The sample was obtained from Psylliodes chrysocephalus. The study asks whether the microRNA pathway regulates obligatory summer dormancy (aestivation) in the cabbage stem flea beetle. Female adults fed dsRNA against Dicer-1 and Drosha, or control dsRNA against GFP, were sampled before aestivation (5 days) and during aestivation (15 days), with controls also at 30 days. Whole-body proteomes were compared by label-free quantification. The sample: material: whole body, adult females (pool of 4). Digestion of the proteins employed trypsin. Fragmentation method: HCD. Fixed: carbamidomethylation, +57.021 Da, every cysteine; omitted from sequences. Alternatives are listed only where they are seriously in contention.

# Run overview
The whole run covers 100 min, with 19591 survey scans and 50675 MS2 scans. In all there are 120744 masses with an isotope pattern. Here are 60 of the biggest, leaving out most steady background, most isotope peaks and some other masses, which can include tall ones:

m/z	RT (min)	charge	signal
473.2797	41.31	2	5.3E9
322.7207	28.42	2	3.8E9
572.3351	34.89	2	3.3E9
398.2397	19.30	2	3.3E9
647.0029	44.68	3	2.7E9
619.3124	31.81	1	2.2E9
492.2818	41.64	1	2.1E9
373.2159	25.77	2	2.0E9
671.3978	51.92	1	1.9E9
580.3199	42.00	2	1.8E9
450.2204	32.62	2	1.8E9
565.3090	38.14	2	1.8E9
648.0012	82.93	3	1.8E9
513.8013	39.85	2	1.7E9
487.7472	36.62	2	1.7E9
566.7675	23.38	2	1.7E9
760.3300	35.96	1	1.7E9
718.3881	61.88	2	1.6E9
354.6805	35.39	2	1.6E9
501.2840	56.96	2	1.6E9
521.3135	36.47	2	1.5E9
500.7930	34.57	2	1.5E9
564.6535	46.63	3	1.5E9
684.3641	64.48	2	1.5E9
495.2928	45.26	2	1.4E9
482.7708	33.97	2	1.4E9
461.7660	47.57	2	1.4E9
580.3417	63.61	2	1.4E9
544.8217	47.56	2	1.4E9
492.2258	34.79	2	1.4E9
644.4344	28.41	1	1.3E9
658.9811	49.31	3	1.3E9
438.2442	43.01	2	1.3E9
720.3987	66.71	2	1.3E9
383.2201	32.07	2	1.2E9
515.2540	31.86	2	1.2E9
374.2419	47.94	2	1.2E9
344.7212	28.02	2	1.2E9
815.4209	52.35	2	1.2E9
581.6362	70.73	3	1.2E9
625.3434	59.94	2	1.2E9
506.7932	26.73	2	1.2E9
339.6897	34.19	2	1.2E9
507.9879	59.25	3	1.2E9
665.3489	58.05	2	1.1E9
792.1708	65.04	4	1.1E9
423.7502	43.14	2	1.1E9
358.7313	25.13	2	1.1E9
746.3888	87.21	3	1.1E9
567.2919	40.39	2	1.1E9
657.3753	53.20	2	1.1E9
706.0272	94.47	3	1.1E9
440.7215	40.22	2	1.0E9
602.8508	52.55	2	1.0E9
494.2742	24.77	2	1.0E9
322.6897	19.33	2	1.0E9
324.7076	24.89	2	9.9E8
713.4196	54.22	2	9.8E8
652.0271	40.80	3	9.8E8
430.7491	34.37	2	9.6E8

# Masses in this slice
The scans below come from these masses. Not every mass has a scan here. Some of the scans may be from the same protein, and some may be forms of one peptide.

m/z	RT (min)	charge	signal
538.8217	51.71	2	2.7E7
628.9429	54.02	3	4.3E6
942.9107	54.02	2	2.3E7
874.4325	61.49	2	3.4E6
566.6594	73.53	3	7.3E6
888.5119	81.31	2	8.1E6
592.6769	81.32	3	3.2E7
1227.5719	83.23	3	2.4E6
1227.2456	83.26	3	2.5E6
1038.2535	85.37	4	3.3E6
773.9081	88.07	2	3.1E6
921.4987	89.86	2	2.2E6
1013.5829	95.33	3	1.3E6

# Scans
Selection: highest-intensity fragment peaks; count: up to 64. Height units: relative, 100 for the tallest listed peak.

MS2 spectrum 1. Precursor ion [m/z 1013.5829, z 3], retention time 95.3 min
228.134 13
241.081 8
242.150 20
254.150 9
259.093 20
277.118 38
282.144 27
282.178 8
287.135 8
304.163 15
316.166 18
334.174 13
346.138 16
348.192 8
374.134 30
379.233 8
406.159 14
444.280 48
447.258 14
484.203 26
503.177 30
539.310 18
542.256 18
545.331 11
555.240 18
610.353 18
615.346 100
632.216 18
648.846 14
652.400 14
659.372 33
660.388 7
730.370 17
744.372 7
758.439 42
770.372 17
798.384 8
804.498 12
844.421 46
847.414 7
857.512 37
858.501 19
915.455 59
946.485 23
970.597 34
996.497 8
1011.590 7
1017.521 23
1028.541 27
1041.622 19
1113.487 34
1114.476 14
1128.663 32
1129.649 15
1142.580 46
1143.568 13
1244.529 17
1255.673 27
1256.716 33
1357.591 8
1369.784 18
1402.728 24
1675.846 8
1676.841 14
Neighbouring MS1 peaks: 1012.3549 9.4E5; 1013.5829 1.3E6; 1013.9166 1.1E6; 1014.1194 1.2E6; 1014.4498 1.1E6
ID: VSFLLDDGVAPTVLQLLQSALVVNTPSLK as its M+1 isotope 0.85; alternatively VSFLLDDGVAPTVLQ(deam)LLQSALVVNTPSLK 0.10
Either deamidation, or the instrument picked a heavier isotope.
Annotation (best match): 444.280 is y4, 545.331 is y5, 659.372 is y6, 758.439 is y7, 857.512 is y8, 970.597 is y9, 1041.622 is y10, 1128.663 is y11, 1256.716 is y12, 1369.784 is y13, 334.174 is b3, 447.258 is b4, 847.414 is b8, 946.485 is b9, 1017.521 is b10, 316.166 is b3-H2O, 228.134 is int(GVA), 287.135 is int(QSA), 348.192 is int(SFL), 652.400 is int(PTVLQL)

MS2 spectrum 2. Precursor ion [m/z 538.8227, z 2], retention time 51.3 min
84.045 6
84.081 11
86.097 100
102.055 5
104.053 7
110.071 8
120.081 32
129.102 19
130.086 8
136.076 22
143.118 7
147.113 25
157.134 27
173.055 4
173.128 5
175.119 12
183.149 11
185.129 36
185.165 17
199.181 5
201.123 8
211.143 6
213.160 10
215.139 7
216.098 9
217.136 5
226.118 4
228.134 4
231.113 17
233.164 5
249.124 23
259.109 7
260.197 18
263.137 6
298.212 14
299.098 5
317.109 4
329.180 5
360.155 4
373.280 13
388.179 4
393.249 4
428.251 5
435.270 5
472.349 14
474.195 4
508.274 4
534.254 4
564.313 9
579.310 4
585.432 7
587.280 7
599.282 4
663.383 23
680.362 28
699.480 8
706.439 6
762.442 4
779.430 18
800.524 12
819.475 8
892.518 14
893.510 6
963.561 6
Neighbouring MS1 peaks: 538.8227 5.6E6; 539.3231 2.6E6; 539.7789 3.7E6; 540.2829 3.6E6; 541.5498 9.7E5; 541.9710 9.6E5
ID: LALVTADFVK 0.99
Annotation: 147.113 is y1, 393.249 is y3, 508.274 is y4, 579.310 is y5, 680.362 is y6, 779.430 is y7, 892.518 is y8, 963.561 is y9, 185.129 is b2, 298.212 is b3, 129.102 is y1-H2O, 130.086 is y1-NH3, 157.134 is a2, 173.128 is int(VT-CO), 185.165 is int(LV-CO), 201.123 is int(VT), 213.160 is int(LV), 84.081 is immonium K-NH3, 86.097 is immonium L/I, 120.081 is immonium F
Probably mixed in: DGSGVVEFLR/2 at m/z 539.78, with 173.055 is b2, 175.119 is y1, 317.109 is b4, 435.270 is y3, 564.313 is y4, 663.383 is y5, 819.475 is y7

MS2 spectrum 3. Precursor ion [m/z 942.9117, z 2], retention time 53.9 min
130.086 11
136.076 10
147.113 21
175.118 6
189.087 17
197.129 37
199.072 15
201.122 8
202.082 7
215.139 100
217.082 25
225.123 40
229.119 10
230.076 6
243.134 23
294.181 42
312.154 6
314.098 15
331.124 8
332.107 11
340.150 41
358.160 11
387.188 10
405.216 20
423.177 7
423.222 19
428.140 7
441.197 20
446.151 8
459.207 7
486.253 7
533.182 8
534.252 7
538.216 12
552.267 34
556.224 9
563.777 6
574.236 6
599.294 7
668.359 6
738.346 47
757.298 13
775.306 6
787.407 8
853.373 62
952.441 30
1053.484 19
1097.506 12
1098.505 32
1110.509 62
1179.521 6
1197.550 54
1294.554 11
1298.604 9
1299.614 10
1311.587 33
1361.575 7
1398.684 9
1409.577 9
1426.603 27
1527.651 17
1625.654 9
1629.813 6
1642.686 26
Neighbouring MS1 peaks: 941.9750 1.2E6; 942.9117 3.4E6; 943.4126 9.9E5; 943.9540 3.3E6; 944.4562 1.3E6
ID: EIDTDNSGTVDWEEFK 0.99
Annotation: 147.113 is y1, 294.181 is y2, 423.222 is y3, 552.267 is y4, 738.346 is y5, 853.373 is y6, 952.441 is y7, 1053.484 is y8, 1110.509 is y9, 1197.550 is y10, 1311.587 is y11, 1426.603 is y12, 1527.651 is y13, 1642.686 is y14, 243.134 is b2, 358.160 is b3, 459.207 is b4, 574.236 is b5, 775.306 is b7, 130.086 is y1-NH3, 405.216 is y3-H2O, 534.252 is y4-H2O, 1179.521 is y10-H2O, 1294.554 is y11-NH3, 1409.577 is y12-NH3, 1625.654 is y14-NH3, 225.123 is b2-H2O, 340.150 is b3-H2O, 441.197 is b4-H2O, 556.224 is b5-H2O, 757.298 is b7-H2O, 215.139 is a2, 189.087 is int(DT-CO), 199.072 is int(DT-H2O), 201.122 is int(TV), 202.082 is int(NS), 217.082 is int(DT), 229.119 is int(ID), 230.076 is int(DN), 314.098 is int(DTD-H2O), 331.124 is int(TDN), 332.107 is int(DTD), 446.151 is int(DTDN)

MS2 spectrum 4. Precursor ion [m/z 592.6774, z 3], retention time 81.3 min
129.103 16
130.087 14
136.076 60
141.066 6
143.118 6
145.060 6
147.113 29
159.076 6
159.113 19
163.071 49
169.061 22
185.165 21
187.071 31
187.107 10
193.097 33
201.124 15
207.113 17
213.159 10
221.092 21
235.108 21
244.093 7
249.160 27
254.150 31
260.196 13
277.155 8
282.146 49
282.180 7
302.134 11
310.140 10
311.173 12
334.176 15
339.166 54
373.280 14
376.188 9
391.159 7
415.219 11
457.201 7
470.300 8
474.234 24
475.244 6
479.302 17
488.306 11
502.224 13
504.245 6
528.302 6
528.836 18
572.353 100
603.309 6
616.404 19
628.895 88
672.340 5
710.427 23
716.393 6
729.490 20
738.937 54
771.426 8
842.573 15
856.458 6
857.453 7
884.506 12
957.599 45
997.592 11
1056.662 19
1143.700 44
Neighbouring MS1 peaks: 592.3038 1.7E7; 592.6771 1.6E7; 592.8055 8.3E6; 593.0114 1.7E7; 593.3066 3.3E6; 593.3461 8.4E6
ID: EGLGYISVDLLKDILK 0.99
Annotation: 147.113 is y1, 260.196 is y2, 373.280 is y3, 488.306 is y4, 616.404 is y5, 729.490 is y6, 842.573 is y7, 957.599 is y8, 479.302 is y8²⁺, 1056.662 is y9, 528.836 is y9²⁺, 1143.700 is y10, 572.353 is y10²⁺, 628.895 is y11²⁺, 710.427 is y12²⁺, 738.937 is y13²⁺, 187.071 is b2, 129.103 is y1-H2O, 130.087 is y1-NH3, 470.300 is y4-H2O, 169.061 is b2-H2O, 282.146 is b3-H2O, 339.166 is b4-H2O, 502.224 is b5-H2O, 159.076 is a2, 159.113 is int(SV-CO), 187.107 is int(SV), 193.097 is int(GY-CO), 201.124 is int(IS), 221.092 is int(GY), 249.160 is int(YI-CO), 277.155 is int(YI), 302.134 is int(SVD), 334.176 is int(LGY), 415.219 is int(ISVD), 136.076 is immonium Y

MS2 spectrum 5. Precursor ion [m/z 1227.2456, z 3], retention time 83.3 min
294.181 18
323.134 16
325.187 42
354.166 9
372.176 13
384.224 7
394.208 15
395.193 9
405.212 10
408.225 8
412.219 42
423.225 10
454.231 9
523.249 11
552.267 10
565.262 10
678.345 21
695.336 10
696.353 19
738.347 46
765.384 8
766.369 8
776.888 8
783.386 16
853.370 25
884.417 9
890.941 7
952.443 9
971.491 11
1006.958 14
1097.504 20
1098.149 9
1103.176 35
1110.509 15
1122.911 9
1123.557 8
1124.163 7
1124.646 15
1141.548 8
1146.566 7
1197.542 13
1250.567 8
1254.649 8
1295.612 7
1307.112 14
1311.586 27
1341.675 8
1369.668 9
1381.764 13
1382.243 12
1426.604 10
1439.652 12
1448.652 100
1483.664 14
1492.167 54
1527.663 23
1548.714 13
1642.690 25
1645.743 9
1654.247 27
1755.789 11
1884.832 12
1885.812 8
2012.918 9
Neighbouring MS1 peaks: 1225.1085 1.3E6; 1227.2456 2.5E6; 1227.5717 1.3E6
ID: ELEPNLSPADLNEMIKEIDTDNSGTVDWEEFK as its M+1 isotope 0.99
Annotation: 294.181 is y2, 423.225 is y3, 552.267 is y4, 738.347 is y5, 853.370 is y6, 952.443 is y7, 1110.509 is y9, 1197.542 is y10, 1311.586 is y11, 1426.604 is y12, 1527.663 is y13, 1642.690 is y14, 1755.789 is y15, 1884.832 is y16, 2012.918 is y17, 1006.958 is y17²⁺, 1250.567 is y21²⁺, 1307.112 is y22²⁺, 1448.652 is y25²⁺, 1492.167 is y26²⁺, 1548.714 is y27²⁺, 1654.247 is y29²⁺, 1103.176 is y29³⁺, 372.176 is b3, 696.353 is b6, 783.386 is b7, 405.212 is y3-H2O, 1439.652 is y25-H2O²⁺, 1483.664 is y26-NH3²⁺, 1645.743 is y29-NH3²⁺, 354.166 is b3-H2O, 565.262 is b5-H2O, 678.345 is b6-H2O, 765.384 is b7-H2O, 766.369 is b7-NH3, 325.187 is int(PNL), 412.219 is int(PNLS), 454.231 is int(LEPN)

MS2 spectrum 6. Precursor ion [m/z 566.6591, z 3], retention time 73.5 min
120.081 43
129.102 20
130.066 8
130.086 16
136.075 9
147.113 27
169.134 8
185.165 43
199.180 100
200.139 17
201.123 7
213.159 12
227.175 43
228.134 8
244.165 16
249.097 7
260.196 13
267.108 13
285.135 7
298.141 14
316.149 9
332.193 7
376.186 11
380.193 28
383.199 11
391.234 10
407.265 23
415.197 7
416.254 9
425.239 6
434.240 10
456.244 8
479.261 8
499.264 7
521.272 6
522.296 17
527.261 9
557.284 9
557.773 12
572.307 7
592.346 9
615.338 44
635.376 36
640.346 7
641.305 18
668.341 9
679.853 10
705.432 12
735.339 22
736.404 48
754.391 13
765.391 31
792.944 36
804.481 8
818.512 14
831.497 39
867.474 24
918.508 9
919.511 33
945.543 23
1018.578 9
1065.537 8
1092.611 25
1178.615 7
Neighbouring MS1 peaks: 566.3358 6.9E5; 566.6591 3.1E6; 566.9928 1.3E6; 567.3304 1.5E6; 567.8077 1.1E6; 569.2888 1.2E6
ID: ILLEHFNPVLDFIK 0.99
Annotation: 147.113 is y1, 260.196 is y2, 407.265 is y3, 522.296 is y4, 635.376 is y5, 831.497 is y7, 416.254 is y7²⁺, 945.543 is y8, 1092.611 is y9, 615.338 is y10²⁺, 679.853 is y11²⁺, 736.404 is y12²⁺, 792.944 is y13²⁺, 227.175 is b2, 867.474 is b7, 434.240 is b7²⁺, 129.102 is y1-H2O, 130.086 is y1-NH3, 425.239 is b7-H2O²⁺, 199.180 is a2, 185.165 is int(VL-CO), 213.159 is int(VL), 249.097 is int(EH-H2O), 267.108 is int(EH), 285.135 is int(HF), 376.186 is int(LDF), 380.193 is int(LEH), 527.261 is int(LEHF), 572.307 is int(PVLDF), 120.081 is immonium F

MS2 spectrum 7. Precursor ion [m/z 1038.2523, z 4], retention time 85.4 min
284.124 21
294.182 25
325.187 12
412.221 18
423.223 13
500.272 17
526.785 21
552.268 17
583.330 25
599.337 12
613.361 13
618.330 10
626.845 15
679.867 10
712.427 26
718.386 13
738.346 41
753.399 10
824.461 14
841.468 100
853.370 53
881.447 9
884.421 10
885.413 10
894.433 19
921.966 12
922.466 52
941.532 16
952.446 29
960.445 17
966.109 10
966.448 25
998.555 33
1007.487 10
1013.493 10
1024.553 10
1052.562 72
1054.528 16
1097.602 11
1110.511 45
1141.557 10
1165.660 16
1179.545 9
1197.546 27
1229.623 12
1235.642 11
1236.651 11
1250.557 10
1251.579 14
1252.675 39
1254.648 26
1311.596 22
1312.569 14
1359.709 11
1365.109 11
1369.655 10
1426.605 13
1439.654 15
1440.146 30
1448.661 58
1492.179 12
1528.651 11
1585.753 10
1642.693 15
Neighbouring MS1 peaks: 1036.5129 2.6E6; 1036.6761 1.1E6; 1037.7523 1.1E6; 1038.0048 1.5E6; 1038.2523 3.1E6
ID: DILKELEPNLSPADLNEMIKEIDTDNSGTVDWEEFK as its M+2 isotope 0.95
Annotation: 294.182 is y2, 423.223 is y3, 552.268 is y4, 738.346 is y5, 853.370 is y6, 952.446 is y7, 1110.511 is y9, 1197.546 is y10, 1311.596 is y11, 1426.605 is y12, 1642.693 is y14, 1250.557 is y21²⁺, 1448.661 is y25²⁺, 966.109 is y25³⁺, 1492.179 is y26²⁺, 599.337 is b5, 712.427 is b6, 841.468 is b7, 1052.562 is b9, 526.785 is b9²⁺, 1165.660 is b10, 583.330 is b10²⁺, 1252.675 is b11, 626.845 is b11²⁺, 1013.493 is b27³⁺, 1179.545 is y10-H2O, 1439.654 is y25-H2O²⁺, 1440.146 is y25-NH3²⁺, 1235.642 is b11-NH3, 618.330 is b11-NH3²⁺, 284.124 is int(PAD), 325.187 is int(PNL), 412.221 is int(PNLS), 500.272 is int(KELE), 966.448 is y25³⁺ 13C, 1236.651 is b11-NH3 13C

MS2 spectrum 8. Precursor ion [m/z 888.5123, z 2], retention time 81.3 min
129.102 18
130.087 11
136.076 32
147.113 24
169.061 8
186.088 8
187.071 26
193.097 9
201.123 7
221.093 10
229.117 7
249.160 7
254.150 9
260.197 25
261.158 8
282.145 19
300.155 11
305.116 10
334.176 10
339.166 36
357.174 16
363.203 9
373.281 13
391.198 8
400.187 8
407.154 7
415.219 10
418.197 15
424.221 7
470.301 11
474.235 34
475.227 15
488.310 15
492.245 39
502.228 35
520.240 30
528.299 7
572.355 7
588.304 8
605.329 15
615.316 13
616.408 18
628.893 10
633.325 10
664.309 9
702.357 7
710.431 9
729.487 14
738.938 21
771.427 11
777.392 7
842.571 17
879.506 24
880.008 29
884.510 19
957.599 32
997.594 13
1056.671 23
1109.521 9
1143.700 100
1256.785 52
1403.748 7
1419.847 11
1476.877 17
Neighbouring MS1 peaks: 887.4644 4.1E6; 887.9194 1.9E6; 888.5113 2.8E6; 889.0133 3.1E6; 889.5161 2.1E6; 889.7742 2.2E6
The same neutral mass as scan 4, in a different charge state and at about the same time. The peaks in common include that scan's y7, y8, y9, y10, y10²⁺, y11²⁺, y12²⁺ and y13²⁺.
ID: EGLGYISVDLLKDILK 0.99
Annotation: 147.113 is y1, 260.197 is y2, 373.281 is y3, 488.310 is y4, 616.408 is y5, 729.487 is y6, 842.571 is y7, 957.599 is y8, 1056.671 is y9, 1143.700 is y10, 572.355 is y10²⁺, 1256.785 is y11, 628.893 is y11²⁺, 1419.847 is y12, 710.431 is y12²⁺, 1476.877 is y13, 738.938 is y13²⁺, 187.071 is b2, 300.155 is b3, 357.174 is b4, 520.240 is b5, 633.325 is b6, 1403.748 is b13, 129.102 is y1-H2O, 130.087 is y1-NH3, 470.301 is y4-H2O, 169.061 is b2-H2O, 282.145 is b3-H2O, 339.166 is b4-H2O, 502.228 is b5-H2O, 615.316 is b6-H2O, 492.245 is a5, 605.329 is a6, 879.506 is precursor-H2O²⁺, 193.097 is int(GY-CO), 201.123 is int(IS), 221.093 is int(GY), 229.117 is int(DL), 334.176 is int(LGY), 391.198 is int(GLGY), 415.219 is int(ISVD), 136.076 is immonium Y, 880.008 is precursor-H2O²⁺ 13C

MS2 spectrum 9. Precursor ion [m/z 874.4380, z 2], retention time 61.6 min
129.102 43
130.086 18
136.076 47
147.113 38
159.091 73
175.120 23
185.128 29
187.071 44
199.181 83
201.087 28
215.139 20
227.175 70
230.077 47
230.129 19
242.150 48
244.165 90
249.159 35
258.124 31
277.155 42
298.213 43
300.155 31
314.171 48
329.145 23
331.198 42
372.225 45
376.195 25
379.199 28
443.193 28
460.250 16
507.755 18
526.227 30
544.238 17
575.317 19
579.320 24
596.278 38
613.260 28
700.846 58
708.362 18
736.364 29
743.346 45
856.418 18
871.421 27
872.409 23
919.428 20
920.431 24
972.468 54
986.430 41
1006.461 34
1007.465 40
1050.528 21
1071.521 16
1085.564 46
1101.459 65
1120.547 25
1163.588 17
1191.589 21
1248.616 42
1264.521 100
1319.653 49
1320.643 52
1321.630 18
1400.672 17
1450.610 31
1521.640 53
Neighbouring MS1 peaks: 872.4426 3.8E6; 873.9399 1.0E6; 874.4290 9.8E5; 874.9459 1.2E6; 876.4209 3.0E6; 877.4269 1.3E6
ID: GELQAYLTYESITMK as its M+1 isotope 0.90
Annotation: 147.113 is y1, 379.199 is y3, 579.320 is y5, 708.362 is y6, 871.421 is y7, 972.468 is y8, 1085.564 is y9, 1248.616 is y10, 1319.653 is y11, 187.071 is b2, 300.155 is b3, 129.102 is y1-H2O, 130.086 is y1-NH3, 136.076 is immonium Y
Probably mixed in: LIAWYDNEFGYSNR/2 at m/z 874.41, with 175.120 is y1, 227.175 is b2, 298.213 is b3, 376.195 is y3, 596.278 is y5, 743.346 is y6, 986.430 is y8, 1101.459 is y9, 1264.521 is y10, 1521.640 is y12

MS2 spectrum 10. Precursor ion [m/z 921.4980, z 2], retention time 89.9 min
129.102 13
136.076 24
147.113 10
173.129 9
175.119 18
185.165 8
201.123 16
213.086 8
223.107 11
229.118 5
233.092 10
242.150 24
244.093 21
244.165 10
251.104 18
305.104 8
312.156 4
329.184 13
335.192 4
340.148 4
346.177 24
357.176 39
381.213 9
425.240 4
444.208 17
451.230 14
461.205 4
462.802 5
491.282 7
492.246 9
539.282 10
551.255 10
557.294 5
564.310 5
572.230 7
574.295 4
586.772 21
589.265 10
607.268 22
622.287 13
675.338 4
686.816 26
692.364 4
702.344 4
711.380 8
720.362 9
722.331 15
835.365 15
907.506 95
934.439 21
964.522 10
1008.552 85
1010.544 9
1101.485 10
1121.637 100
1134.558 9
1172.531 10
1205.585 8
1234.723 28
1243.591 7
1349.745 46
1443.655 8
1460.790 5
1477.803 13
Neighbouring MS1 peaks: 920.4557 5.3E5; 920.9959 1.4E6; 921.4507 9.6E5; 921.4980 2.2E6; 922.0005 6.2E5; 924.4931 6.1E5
ID: YSLQDILTPVFIFER as its M+1 isotope 0.99
Annotation: 175.119 is y1, 451.230 is y3, 564.310 is y4, 711.380 is y5, 907.506 is y7, 1008.552 is y8, 1121.637 is y9, 1234.723 is y10, 1349.745 is y11, 1477.803 is y12, 251.104 is b2, 492.246 is b4, 607.268 is b5, 720.362 is b6, 1460.790 is y12-NH3, 233.092 is b2-H2O, 346.177 is b3-H2O, 589.265 is b5-H2O, 702.344 is b6-H2O, 223.107 is a2, 692.364 is a6, 173.129 is int(SL-CO), 201.123 is int(SL), 229.118 is int(DI), 242.150 is int(LQ), 244.093 is int(QD), 329.184 is int(SLQ), 357.176 is int(LQD), 444.208 is int(SLQD), 136.076 is immonium Y

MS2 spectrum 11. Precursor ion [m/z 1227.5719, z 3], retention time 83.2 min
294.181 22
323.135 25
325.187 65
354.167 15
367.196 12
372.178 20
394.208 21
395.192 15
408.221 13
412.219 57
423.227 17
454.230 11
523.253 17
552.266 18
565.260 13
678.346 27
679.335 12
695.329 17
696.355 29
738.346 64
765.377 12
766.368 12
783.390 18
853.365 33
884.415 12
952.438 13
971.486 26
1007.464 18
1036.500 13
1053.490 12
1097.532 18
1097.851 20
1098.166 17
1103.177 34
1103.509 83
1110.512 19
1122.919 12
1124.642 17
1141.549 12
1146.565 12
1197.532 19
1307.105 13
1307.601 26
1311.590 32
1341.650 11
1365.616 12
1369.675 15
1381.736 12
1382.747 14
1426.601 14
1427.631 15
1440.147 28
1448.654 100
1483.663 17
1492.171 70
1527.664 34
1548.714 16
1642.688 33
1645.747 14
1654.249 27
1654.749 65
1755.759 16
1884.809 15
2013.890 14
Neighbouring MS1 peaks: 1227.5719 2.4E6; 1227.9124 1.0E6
ID: ELEPNLSPADLNEMIKEIDTDNSGTVDWEEFK as its M+2 isotope 0.99
Annotation: 294.181 is y2, 423.227 is y3, 552.266 is y4, 738.346 is y5, 853.365 is y6, 952.438 is y7, 1053.490 is y8, 1110.512 is y9, 1197.532 is y10, 1311.590 is y11, 1426.601 is y12, 1527.664 is y13, 1642.688 is y14, 1755.759 is y15, 1884.809 is y16, 1307.105 is y22²⁺, 1448.654 is y25²⁺, 1492.171 is y26²⁺, 1548.714 is y27²⁺, 1654.249 is y29²⁺, 1103.177 is y29³⁺, 372.178 is b3, 696.355 is b6, 783.390 is b7, 1440.147 is y25-NH3²⁺, 1483.663 is y26-NH3²⁺, 1645.747 is y29-NH3²⁺, 354.167 is b3-H2O, 565.260 is b5-H2O, 678.346 is b6-H2O, 679.335 is b6-NH3, 765.377 is b7-H2O, 766.368 is b7-NH3, 325.187 is int(PNL), 412.219 is int(PNLS), 454.230 is int(LEPN), 1103.509 is y29³⁺ 13C, 1307.601 is y22²⁺ 13C, 1654.749 is y29²⁺ 13C

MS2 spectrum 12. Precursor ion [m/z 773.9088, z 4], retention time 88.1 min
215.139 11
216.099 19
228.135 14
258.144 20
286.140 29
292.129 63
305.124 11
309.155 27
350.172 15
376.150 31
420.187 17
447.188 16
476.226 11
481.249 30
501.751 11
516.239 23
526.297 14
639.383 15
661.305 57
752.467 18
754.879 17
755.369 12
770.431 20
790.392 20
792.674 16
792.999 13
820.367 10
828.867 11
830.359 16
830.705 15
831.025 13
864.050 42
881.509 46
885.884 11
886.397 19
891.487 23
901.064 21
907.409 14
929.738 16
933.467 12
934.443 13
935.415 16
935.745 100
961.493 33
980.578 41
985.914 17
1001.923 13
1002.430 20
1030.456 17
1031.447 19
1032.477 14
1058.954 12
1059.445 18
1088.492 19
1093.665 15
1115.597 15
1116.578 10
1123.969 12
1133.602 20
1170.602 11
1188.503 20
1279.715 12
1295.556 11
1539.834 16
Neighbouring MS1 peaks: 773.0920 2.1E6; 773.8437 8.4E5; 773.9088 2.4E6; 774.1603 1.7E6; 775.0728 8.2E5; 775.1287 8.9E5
ID: AGYQPATDVQHALSLPYDALVELIEHLK as its M+1 isotope 0.90
Annotation: 526.297 is y4, 639.383 is y5, 752.467 is y6, 881.509 is y7, 980.578 is y8, 1093.665 is y9, 1279.715 is y11, 1539.834 is y13, 770.431 is y13²⁺, 891.487 is y24³⁺, 292.129 is b3, 420.187 is b4, 886.397 is b9-NH3, 376.150 is int(PYD), 447.188 is int(PYDA)

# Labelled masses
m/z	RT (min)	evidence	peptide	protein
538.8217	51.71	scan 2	LALVTADFVK	UBR-type domain-containing protein (A0A9P0GEA6)
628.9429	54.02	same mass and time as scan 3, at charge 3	EIDTDNSGTVDWEEFK	EF-hand domain-containing protein (A0A9P0D503)
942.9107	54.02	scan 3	EIDTDNSGTVDWEEFK	EF-hand domain-containing protein (A0A9P0D503)
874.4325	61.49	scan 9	GELQAYLTYESITMK as its M+1 isotope	Apolipophorin (A0A9P0CET2)
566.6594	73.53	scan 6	ILLEHFNPVLDFIK	UBR-type domain-containing protein (A0A9P0GEA6)
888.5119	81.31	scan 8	EGLGYISVDLLKDILK	EF-hand domain-containing protein (A0A9P0D503)
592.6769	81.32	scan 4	EGLGYISVDLLKDILK	EF-hand domain-containing protein (A0A9P0D503)
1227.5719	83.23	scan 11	ELEPNLSPADLNEMIKEIDTDNSGTVDWEEFK as its M+2 isotope	EF-hand domain-containing protein (A0A9P0D503)
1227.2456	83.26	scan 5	ELEPNLSPADLNEMIKEIDTDNSGTVDWEEFK as its M+1 isotope	EF-hand domain-containing protein (A0A9P0D503)
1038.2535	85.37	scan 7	DILKELEPNLSPADLNEMIKEIDTDNSGTVDWEEFK as its M+2 isotope	EF-hand domain-containing protein (A0A9P0D503)
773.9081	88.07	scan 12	AGYQPATDVQHALSLPYDALVELIEHLK as its M+1 isotope	UBR-type domain-containing protein (A0A9P0GEA6)
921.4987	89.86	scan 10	YSLQDILTPVFIFER as its M+1 isotope	UBR-type domain-containing protein (A0A9P0GEA6)
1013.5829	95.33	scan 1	VSFLLDDGVAPTVLQLLQSALVVNTPSLK as its M+1 isotope	UBR-type domain-containing protein (A0A9P0GEA6)

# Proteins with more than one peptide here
- Scans 1, 2, 6, 10 and 12: 5 peptides of UBR-type domain-containing protein (PSYICH_LOCUS7498, A0A9P0GEA6). These scans cover residues 2031-2040, 3267-3294, 3324-3352, 4310-4324 and 4620-4633 of its 5176 residues.
- Scans 3, 4, 5, 7, 8 and 11: 4 peptides of EF-hand domain-containing protein (PSYICH_LOCUS10773, A0A9P0D503). These scans cover residues 115-162 of its 167 residues.